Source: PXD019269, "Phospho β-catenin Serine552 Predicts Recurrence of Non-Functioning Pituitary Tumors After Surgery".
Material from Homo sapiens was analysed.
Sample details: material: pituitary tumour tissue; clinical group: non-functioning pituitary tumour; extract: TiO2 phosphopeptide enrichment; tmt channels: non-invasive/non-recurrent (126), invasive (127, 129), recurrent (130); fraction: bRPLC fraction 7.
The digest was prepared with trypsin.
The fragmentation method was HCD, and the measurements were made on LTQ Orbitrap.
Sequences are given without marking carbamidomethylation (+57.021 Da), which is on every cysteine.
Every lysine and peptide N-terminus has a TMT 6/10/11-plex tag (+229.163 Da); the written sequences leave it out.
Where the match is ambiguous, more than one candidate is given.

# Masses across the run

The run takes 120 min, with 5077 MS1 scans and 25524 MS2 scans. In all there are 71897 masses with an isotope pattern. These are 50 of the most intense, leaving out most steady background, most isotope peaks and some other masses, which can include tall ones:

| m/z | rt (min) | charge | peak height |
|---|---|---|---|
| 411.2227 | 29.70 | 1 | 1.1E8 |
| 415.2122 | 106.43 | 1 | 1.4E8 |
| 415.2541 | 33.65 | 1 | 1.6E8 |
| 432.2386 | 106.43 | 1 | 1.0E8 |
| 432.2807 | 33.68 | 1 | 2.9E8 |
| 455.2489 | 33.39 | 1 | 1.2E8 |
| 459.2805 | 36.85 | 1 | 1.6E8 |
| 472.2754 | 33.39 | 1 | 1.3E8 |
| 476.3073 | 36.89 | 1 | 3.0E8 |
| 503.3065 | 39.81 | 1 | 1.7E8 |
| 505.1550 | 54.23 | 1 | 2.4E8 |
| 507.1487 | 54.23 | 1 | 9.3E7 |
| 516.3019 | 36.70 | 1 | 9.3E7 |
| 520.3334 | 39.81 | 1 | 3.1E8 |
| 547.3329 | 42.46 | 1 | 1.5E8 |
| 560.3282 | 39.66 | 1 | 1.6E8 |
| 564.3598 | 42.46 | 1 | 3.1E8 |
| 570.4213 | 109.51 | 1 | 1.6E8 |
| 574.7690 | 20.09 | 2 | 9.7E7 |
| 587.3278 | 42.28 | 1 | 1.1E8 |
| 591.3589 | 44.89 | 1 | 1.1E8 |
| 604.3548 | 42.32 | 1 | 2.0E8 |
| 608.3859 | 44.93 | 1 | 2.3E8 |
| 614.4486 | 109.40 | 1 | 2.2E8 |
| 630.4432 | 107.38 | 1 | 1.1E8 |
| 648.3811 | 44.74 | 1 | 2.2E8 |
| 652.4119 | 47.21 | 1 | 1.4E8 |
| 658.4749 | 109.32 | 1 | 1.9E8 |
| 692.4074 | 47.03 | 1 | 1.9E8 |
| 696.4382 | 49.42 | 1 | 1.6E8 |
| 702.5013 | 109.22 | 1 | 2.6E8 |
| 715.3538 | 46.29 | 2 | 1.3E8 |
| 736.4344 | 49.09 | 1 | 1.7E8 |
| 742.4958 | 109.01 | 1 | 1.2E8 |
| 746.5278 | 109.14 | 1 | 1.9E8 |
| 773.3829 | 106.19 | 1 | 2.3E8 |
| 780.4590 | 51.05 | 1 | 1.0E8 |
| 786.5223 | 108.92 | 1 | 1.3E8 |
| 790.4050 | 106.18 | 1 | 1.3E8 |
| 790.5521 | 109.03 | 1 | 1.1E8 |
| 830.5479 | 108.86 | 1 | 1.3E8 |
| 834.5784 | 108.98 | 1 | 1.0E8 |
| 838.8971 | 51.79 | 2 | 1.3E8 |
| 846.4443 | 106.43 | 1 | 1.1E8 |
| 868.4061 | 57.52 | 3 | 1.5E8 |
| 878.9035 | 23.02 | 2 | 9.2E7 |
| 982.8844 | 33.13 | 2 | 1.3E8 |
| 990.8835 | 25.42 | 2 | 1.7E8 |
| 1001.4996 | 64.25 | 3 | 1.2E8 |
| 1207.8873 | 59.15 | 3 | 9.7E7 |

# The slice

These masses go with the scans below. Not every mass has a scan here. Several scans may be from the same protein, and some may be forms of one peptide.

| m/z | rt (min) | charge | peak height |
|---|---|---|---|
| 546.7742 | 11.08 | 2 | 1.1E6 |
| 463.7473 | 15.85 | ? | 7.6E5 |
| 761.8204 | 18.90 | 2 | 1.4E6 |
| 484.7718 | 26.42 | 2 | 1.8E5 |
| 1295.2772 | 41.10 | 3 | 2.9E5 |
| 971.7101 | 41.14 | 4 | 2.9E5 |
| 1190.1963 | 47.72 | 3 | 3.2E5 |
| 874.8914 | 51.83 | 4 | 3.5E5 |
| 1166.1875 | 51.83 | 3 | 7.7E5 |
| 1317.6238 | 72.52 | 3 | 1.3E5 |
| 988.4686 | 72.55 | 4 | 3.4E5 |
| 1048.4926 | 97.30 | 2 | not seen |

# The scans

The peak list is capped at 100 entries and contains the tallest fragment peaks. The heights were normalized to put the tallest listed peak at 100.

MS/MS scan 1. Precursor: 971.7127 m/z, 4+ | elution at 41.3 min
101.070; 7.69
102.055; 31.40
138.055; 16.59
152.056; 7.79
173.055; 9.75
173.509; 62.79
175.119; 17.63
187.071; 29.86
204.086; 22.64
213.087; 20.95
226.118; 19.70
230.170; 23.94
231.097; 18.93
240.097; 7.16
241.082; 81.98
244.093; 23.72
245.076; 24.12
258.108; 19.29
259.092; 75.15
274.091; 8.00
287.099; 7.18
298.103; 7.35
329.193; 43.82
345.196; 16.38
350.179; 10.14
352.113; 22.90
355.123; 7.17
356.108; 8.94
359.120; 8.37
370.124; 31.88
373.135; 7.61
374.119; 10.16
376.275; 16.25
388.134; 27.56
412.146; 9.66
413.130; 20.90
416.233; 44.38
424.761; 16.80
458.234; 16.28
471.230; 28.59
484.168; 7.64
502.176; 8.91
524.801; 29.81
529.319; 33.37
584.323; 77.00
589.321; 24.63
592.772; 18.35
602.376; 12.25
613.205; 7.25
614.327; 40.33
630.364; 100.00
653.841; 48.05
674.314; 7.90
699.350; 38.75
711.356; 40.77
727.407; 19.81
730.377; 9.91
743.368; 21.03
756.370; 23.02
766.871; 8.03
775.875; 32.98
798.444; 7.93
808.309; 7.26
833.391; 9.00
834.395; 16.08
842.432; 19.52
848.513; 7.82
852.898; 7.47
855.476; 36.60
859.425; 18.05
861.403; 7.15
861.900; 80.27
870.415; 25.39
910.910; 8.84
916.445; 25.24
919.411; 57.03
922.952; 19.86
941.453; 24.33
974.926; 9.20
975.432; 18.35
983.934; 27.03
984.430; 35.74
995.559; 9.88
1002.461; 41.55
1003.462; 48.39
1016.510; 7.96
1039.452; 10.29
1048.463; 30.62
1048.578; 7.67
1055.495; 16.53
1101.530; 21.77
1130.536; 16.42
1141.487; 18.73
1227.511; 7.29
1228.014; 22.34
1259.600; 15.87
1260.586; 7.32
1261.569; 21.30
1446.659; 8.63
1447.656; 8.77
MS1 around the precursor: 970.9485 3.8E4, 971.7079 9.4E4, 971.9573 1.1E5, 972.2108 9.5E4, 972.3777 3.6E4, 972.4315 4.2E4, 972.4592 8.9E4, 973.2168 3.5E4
Fragment annotation: 175.119 = y(1) +R, 727.407 = y(7), 798.444 = y(8) +A, 1130.536 = y(21) 2+, 730.377 = b(4), 859.425 = b(5) +E, 916.445 = b(6) +G, 101.070 = immonium Q, 102.055 = immonium E, 230.170 = cleaved tag
Suggested sequence: ELEEEGPQEQPEEEVTPGHEEEEPVAPSTVAPR - good
Source protein: Protein mono-ADP-ribosyltransferase PARP10 (PARP10, Q53GL7)

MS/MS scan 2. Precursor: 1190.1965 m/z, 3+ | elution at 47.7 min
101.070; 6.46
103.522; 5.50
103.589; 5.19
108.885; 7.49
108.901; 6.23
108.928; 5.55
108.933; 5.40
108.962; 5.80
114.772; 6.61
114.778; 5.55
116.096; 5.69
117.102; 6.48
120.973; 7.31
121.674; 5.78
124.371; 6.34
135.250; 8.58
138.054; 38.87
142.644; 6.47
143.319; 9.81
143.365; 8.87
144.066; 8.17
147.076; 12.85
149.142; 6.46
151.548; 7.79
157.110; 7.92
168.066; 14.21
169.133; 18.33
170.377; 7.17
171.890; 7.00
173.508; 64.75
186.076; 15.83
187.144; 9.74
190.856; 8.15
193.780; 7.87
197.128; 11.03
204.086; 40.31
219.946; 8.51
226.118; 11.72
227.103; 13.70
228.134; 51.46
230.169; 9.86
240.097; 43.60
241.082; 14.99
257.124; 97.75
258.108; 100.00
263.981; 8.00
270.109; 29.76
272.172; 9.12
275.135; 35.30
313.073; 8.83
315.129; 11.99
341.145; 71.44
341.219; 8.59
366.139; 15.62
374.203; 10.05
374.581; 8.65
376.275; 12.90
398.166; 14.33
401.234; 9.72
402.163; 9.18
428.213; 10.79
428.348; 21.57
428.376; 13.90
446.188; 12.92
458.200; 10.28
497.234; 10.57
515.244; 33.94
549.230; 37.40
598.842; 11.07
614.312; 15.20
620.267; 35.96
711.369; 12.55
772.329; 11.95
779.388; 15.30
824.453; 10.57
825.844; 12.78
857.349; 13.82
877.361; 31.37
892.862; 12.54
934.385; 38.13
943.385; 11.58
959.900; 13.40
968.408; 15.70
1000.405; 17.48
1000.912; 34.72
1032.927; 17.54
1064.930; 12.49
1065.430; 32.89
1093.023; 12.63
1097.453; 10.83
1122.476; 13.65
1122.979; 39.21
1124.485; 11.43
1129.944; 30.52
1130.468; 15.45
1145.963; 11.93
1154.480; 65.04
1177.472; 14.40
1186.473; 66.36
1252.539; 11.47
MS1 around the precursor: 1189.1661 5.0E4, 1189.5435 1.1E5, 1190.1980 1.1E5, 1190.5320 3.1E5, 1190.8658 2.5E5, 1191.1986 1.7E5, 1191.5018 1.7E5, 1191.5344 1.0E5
Fragment annotation: 147.076 = y(1) +Q, 275.135 = y(2) +Q, 374.203 = y(3) +V, 401.234 = b(2) +GN, 779.388 = b(5) +SYQ, 857.349 = b(12) 2+, 892.862 = b(13) 2+ +A, 943.385 = b(14) 2+ +T, 1000.405 = b(15) 2+ +N, 1064.930 = b(16) 2+ +E, 1186.473 = b(18) 2+ +EN, 257.124 = y(2)-H2O, 258.108 = y(2)-NH3, 1124.485 = b(8)-CH4SO, 934.385 = b(14)-H2O 2+, 1177.472 = b(18)-H2O 2+, 101.070 = immonium Q, 230.169 = cleaved tag, 1000.912 = b(15) 2+ iso1
Suggested sequence: GNSYQM(ox)M(ox)DHLDCATNEENPVISGEQIVQQ - good
Source protein: Signal peptide peptidase-like 2A (SPPL2A, Q8TCT8)

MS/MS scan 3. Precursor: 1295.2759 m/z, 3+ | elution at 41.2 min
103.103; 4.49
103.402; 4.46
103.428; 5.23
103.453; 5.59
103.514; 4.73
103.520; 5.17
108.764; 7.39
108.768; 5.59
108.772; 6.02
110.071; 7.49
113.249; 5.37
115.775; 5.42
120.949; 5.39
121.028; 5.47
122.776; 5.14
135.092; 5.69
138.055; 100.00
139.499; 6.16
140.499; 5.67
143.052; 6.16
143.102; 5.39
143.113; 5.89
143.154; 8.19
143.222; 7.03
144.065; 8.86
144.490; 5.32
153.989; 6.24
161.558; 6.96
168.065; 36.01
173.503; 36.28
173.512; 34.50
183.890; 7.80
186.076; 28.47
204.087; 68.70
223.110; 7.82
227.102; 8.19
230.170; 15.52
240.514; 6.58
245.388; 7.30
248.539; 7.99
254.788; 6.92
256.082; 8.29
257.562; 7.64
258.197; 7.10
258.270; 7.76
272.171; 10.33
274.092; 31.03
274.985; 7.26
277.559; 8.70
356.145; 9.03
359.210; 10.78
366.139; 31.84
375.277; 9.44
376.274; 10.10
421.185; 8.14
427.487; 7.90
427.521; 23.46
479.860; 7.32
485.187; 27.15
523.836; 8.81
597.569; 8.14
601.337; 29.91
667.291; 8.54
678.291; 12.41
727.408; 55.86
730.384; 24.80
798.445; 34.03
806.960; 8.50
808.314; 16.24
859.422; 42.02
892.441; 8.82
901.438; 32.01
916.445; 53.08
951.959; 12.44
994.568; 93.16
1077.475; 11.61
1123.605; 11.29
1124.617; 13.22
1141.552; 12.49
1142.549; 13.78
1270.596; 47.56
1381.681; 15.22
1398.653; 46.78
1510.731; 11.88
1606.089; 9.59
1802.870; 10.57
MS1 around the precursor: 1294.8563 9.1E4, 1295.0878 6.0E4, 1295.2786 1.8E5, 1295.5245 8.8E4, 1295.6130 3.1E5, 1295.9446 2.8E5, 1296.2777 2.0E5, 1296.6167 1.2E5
The same neutral mass as scan 1, in a different charge state and at about the same time. Shared peaks include scan 1's b(4), b(5), b(6), y(7) and y(8).
Fragment annotation: 272.171 = y(2) +PR, 727.408 = y(7), 798.445 = y(8) +A, 994.568 = y(10) +PV, 1123.605 = y(11) +E, 1381.681 = y(13) +EE, 1510.731 = y(14) +E, 901.438 = y(17) 2+ +PGH, 951.959 = y(18) 2+ +T, 359.210 = b(1) +E, 601.337 = b(3) +LE, 730.384 = b(4) +E, 859.422 = b(5) +E, 916.445 = b(6) +G, 1141.552 = b(8) +PQ, 1270.596 = b(9) +E, 1398.653 = b(10) +Q, 356.145 = int PEE, 421.185 = int PGHE, 485.187 = int PEEE, 110.071 = immonium H, 230.170 = cleaved tag, 1124.617 = y(11) iso1, 1142.549 = b(8) iso1
Suggested sequence: ELEEEGPQEQPEEEVTPGHEEEEPVAPSTVAPR - firm
Source protein: Protein mono-ADP-ribosyltransferase PARP10 (PARP10, Q53GL7)

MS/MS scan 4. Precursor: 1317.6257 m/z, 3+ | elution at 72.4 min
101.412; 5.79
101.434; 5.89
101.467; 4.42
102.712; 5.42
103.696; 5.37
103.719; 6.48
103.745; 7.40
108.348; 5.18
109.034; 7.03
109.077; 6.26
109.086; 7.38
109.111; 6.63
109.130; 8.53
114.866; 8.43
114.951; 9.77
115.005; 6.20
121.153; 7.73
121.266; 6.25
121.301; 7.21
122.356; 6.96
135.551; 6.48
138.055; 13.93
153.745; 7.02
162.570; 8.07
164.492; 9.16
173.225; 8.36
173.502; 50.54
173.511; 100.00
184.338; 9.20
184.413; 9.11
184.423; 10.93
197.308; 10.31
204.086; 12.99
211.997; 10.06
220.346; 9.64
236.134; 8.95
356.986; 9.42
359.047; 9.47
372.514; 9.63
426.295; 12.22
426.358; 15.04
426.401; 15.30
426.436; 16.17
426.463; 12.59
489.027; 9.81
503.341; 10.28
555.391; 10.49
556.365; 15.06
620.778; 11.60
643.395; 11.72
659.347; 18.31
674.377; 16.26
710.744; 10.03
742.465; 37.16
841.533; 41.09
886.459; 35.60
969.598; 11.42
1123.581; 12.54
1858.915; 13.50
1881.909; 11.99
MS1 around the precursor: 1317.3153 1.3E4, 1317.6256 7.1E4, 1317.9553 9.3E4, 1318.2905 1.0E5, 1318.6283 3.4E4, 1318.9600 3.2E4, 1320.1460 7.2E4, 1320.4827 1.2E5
Fragment annotation: 674.377 = y(6), 886.459 = y(8) +PD, 556.365 = b(3) +QVV, 643.395 = b(4) +S, 742.465 = b(5) +V, 841.533 = b(6) +V, 969.598 = b(7) +Q, 1123.581 = y(11)-H3PO4, 659.347 = y(13)-H3PO4 2+
Suggested sequence: QVVSVVQDEEVGLPFEASPES(ph)PPPAS(ph)PDGVTEIR - tentative; QVVSVVQDEEVGLPFEAS(ph)PESPPPAS(ph)PDGVTEIR - speculative
The site of the modification is ambiguous.
Source protein: Protein Niban 2 (NIBAN2, Q96TA1)

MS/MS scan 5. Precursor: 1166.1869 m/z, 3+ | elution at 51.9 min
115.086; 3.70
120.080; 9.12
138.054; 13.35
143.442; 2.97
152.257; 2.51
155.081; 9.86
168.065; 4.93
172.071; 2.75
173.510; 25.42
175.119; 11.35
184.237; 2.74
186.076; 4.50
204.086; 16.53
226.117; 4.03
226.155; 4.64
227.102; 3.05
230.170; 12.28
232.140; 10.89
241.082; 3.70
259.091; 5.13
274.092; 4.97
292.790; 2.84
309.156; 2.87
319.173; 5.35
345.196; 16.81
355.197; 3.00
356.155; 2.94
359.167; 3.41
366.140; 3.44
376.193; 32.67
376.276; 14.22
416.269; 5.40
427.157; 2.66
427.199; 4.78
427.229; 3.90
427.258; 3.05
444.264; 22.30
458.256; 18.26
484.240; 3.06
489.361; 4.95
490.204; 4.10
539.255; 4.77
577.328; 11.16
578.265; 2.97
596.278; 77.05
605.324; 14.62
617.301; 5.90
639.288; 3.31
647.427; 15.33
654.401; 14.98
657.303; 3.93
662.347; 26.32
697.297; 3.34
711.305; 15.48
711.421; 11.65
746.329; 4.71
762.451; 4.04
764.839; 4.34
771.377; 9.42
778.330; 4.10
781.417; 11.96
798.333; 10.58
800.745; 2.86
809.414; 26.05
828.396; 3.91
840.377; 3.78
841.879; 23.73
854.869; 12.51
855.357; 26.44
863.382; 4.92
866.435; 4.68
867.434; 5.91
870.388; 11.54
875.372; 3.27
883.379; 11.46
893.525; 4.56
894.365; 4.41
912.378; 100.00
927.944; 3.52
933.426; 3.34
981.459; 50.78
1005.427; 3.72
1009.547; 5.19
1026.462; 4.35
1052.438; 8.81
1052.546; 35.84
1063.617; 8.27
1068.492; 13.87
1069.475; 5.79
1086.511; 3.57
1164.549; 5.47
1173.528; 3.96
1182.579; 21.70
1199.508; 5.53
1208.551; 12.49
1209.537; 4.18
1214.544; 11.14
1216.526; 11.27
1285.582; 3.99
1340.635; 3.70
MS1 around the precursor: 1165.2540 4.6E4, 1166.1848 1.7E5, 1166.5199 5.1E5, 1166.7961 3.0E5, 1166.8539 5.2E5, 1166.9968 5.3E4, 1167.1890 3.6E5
Fragment annotation: 175.119 = y(1) +R, 232.140 = y(2) +G, 319.173 = y(3) +S, 376.193 = y(4) +G, 539.255 = y(5) +Y, 596.278 = y(6) +G, 711.305 = y(7) +D, 356.155 = y(7) 2+, 798.333 = y(8) +S, 855.357 = y(9) +G, 912.378 = y(10) +G, 863.382 = y(18) 2+, 458.256 = b(3) +GGN, 605.324 = b(4) +F, 662.347 = b(5) +G, 809.414 = b(6) +F, 866.435 = b(7) +G, 981.459 = b(8) +D, 1068.492 = b(9) +S, 1214.544 = b(24) 2+, 359.167 = y(4)-NH3, 578.265 = y(6)-H2O, 894.365 = y(10)-H2O, 854.869 = y(18)-NH3 2+, 883.379 = y(19)-NH3 2+, 577.328 = a(4), 781.417 = a(6), 155.081 = int GP, 172.071 = int GN, 309.156 = int GPGP, 120.080 = immonium F, 230.170 = cleaved tag, 867.434 = b(7) iso1
Suggested sequence: GGNFGFGDSRGGGGNFGPGPGSN(deam)FRGGSDGYGSGR selected as M+1 - good
Source protein: Heterogeneous nuclear ribonucleoproteins A2/B1 (HNRNPA2B1, P22626)

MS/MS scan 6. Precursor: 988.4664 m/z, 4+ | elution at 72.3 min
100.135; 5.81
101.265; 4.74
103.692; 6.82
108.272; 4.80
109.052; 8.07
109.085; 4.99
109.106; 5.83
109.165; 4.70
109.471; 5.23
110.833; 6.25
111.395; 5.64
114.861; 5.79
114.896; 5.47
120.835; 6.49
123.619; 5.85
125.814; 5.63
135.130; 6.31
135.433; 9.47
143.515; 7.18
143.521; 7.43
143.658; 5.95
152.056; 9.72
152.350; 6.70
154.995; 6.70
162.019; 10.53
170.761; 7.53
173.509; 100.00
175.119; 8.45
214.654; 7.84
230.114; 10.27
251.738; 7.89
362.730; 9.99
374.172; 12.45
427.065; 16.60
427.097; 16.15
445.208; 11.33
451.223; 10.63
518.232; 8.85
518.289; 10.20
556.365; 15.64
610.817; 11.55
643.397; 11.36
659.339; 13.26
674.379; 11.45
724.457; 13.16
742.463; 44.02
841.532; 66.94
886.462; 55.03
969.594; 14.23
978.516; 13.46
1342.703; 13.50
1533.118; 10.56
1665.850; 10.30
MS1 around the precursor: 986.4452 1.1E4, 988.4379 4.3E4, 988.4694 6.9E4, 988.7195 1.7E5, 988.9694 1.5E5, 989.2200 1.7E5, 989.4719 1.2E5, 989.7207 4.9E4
Fragment annotation: 175.119 = y(1) +R, 518.289 = y(4) +TEI, 674.379 = y(6) +GV, 886.462 = y(8) +PD, 556.365 = b(3) +QVV, 643.397 = b(4) +S, 742.463 = b(5) +V, 841.532 = b(6) +V, 969.594 = b(7) +Q, 1342.703 = b(10) +DEE, 518.232 = y(9)-H2O 2+, 610.817 = y(12)-H3PO4 2+, 659.339 = y(13)-H3PO4 2+, 724.457 = b(5)-H2O, 374.172 = int PFE, 445.208 = int PFEA
Suggested sequence: QVVSVVQDEEVGLPFEASPES(ph)PPPAS(ph)PDGVTEIR - tentative; QVVSVVQDEEVGLPFEAS(ph)PESPPPAS(ph)PDGVTEIR - tentative
The site of the modification is ambiguous.
Source protein: Protein Niban 2 (NIBAN2, Q96TA1)

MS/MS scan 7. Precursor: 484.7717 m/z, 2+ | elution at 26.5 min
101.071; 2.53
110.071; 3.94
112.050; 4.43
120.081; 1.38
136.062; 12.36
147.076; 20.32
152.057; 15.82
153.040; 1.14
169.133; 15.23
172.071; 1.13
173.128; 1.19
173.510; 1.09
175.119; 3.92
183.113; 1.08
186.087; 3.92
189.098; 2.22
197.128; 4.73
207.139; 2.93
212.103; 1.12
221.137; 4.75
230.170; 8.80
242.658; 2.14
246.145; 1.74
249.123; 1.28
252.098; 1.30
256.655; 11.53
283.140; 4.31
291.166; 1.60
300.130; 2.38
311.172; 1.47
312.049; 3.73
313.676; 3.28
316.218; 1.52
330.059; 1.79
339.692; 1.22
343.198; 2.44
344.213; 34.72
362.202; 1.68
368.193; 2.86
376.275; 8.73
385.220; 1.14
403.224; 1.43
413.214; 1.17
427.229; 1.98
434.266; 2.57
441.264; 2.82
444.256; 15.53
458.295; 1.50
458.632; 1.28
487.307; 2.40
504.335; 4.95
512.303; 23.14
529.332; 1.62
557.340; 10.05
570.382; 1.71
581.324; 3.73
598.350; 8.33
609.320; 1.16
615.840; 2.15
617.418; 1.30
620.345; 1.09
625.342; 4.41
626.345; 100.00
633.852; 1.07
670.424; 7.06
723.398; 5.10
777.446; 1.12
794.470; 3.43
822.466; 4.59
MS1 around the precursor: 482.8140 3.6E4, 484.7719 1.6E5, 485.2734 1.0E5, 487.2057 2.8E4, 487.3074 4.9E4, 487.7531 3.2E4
Fragment annotation: 147.076 = y(1) +Q, 246.145 = y(2) +V, 343.198 = y(3) +P, 344.213 = b(1) +N, 441.264 = b(2) +P, 512.303 = b(3) +A, 626.345 = b(4) +N, 723.398 = b(5) +P, 822.466 = b(6) +V, 609.320 = b(4)-NH3, 316.218 = a(1), 598.350 = a(4), 794.470 = a(6), 169.133 = int PV-CO, 186.087 = int AN, 197.128 = int PV, 212.103 = int NP, 283.140 = int PAN, 311.172 = int NPV, 101.071 = immonium Q, 230.170 = cleaved tag
Suggested sequence: NPANPVQ - firm
Source protein: Haptoglobin (HP, P00738) (or a close relative)

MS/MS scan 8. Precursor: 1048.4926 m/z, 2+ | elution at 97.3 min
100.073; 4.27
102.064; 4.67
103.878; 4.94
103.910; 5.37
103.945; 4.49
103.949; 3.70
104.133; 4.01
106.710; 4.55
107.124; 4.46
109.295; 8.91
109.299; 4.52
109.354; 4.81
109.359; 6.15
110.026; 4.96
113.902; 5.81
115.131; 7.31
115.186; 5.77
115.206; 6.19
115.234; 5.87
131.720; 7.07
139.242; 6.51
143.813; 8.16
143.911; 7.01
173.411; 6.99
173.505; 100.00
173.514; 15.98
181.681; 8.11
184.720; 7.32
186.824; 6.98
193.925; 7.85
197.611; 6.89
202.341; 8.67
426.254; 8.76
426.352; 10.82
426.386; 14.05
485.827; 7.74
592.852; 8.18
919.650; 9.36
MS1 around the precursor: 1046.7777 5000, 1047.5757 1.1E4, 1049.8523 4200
Fragment annotation: none made
Suggested sequence: no reliable match

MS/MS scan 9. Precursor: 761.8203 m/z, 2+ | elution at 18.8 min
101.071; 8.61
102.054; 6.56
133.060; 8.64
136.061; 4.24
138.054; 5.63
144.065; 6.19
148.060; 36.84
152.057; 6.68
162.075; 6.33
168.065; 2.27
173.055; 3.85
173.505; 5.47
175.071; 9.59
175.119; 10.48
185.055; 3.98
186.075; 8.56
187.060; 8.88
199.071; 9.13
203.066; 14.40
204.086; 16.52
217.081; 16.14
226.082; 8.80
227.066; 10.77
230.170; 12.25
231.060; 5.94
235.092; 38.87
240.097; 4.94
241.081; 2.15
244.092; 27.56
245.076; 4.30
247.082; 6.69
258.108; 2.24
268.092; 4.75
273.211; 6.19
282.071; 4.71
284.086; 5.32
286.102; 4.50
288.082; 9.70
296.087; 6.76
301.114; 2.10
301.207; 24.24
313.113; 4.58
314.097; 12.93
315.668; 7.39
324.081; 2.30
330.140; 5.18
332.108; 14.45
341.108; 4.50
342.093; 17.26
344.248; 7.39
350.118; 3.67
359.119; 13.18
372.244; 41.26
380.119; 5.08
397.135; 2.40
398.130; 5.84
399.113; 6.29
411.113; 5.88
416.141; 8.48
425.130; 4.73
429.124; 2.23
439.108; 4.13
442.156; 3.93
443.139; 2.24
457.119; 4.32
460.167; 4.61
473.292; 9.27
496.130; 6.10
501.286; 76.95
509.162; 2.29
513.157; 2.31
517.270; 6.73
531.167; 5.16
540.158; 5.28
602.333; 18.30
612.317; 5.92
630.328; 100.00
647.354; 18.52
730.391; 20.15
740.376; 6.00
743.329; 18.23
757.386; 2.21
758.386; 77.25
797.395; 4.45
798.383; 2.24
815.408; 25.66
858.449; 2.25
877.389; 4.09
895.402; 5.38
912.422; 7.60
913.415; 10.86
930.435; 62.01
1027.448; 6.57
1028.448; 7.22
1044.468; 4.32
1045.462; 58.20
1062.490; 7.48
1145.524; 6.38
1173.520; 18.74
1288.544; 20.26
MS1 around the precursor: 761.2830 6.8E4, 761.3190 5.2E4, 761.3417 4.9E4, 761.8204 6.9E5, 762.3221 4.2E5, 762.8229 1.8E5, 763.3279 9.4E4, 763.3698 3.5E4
Fragment annotation: 148.060 = y(1) +E, 235.092 = y(2) +S, 350.118 = y(3) +D, 301.207 = b(1) +A, 372.244 = b(2) +A, 501.286 = b(3) +E, 630.328 = b(4) +E, 758.386 = b(5) +Q, 815.408 = b(6) +G, 930.435 = b(7) +D, 1045.462 = b(8) +D, 1173.520 = b(9) +Q, 1288.544 = b(10) +D, 217.081 = y(2)-H2O, 332.108 = y(3)-H2O, 460.167 = y(4)-H2O, 612.317 = b(4)-H2O, 740.376 = b(5)-H2O, 797.395 = b(6)-H2O, 798.383 = b(6)-NH3, 912.422 = b(7)-H2O, 913.415 = b(7)-NH3, 1027.448 = b(8)-H2O, 273.211 = a(1), 344.248 = a(2), 473.292 = a(3), 602.333 = a(4), 730.391 = a(5), 1145.524 = a(9), 173.055 = int GD, 175.071 = int DS-CO, 185.055 = int DS-H2O, 203.066 = int DS, 231.060 = int DD, 240.097 = int EQ-H2O, 244.092 = int DQ, 258.108 = int EQ, 288.082 = int GDD, 301.114 = int QGD, 359.119 = int DDQ, 416.141 = int QGDD, 101.071 = immonium Q, 102.054 = immonium E, 230.170 = cleaved tag, 1028.448 = b(8)-H2O iso1
Suggested sequence: AAEEQGDDQDSE - firm
Source protein: Heterogeneous nuclear ribonucleoprotein U-like protein 2 (HNRNPUL2, Q1KMD3)

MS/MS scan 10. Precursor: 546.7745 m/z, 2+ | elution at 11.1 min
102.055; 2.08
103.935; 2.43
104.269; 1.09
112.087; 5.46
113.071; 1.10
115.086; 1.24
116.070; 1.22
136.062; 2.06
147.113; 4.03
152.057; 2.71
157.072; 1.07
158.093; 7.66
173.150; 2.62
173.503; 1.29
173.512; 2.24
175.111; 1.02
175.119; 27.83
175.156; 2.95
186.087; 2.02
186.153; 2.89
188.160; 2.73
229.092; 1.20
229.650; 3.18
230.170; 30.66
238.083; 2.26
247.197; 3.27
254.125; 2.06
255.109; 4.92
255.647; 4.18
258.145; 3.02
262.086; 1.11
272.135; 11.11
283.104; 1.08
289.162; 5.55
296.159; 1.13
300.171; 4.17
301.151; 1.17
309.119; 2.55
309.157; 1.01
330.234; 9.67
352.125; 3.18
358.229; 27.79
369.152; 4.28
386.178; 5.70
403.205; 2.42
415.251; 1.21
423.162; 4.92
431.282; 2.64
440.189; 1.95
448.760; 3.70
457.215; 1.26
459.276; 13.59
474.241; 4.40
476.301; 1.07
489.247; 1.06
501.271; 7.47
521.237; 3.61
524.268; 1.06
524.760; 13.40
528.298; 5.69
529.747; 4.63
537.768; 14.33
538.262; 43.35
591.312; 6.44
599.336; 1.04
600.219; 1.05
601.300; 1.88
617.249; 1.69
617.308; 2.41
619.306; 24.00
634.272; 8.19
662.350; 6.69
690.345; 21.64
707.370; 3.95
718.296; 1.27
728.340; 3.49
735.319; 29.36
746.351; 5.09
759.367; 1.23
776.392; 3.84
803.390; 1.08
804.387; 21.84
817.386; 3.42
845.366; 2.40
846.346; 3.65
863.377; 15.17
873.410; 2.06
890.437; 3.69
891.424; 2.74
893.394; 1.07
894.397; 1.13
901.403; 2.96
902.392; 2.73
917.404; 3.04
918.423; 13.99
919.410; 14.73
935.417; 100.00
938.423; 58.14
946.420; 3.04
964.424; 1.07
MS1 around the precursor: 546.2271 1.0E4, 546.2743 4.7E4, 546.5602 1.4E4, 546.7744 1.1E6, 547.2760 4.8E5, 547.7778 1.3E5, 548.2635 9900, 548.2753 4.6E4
Fragment annotation: 175.119 = y(1) +R, 289.162 = y(2) +N, 403.205 = y(3) +N, 474.241 = y(4) +A, 634.272 = y(5) +C, 735.319 = y(6) +T, 358.229 = b(1) +Q, 459.276 = b(2) +T, 619.306 = b(3) +C, 690.345 = b(4) +A, 804.387 = b(5) +N, 918.423 = b(6) +N, 158.093 = y(1)-NH3, 272.135 = y(2)-NH3, 386.178 = y(3)-NH3, 457.215 = y(4)-NH3, 617.249 = y(5)-NH3, 718.296 = y(6)-NH3, 601.300 = b(3)-H2O, 901.403 = b(6)-NH3, 330.234 = a(1), 431.282 = a(2), 591.312 = a(3), 662.350 = a(4), 776.392 = a(5), 890.437 = a(6), 537.768 = parent-H2O 2+, 538.262 = parent-NH3 2+, 186.087 = int AN, 229.092 = int NN, 262.086 = int TC, 112.087 = immonium R-NH3, 230.170 = cleaved tag
Suggested sequence: QTCANNR - firm
Source protein: Nidogen-1 (NID1, P14543)

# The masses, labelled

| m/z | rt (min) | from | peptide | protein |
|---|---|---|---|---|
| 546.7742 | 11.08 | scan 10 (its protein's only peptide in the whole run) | QTCANNR | NID1 (rests on one peptide) |
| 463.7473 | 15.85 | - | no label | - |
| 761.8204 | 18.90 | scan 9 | AAEEQGDDQDSE | HNRNPUL2 |
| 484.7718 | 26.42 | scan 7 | NPANPVQ | HP (or a close relative) |
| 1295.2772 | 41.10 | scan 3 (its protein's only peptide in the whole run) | ELEEEGPQEQPEEEVTPGHEEEEPVAPSTVAPR | PARP10 (rests on one peptide) |
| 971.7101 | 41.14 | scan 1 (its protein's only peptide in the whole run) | ELEEEGPQEQPEEEVTPGHEEEEPVAPSTVAPR | PARP10 (rests on one peptide) |
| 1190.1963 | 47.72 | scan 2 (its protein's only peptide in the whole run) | GNSYQM(ox)M(ox)DHLDCATNEENPVISGEQIVQQ | SPPL2A (rests on one peptide) |
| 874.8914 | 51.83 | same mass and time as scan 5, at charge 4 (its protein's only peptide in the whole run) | GGNFGFGDSRGGGGNFGPGPGSN(deam)FRGGSDGYGSGR selected as M+1 | HNRNPA2B1 (rests on one peptide) |
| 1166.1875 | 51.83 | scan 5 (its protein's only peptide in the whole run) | GGNFGFGDSRGGGGNFGPGPGSN(deam)FRGGSDGYGSGR selected as M+1 | HNRNPA2B1 (rests on one peptide) |
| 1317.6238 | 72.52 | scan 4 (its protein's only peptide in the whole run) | QVVSVVQDEEVGLPFEASPES(ph)PPPAS(ph)PDGVTEIR (site uncertain) | NIBAN2 (rests on one peptide) |
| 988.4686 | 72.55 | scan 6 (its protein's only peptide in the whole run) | QVVSVVQDEEVGLPFEASPES(ph)PPPAS(ph)PDGVTEIR (site uncertain) | NIBAN2 (rests on one peptide) |
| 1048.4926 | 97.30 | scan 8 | no label | - |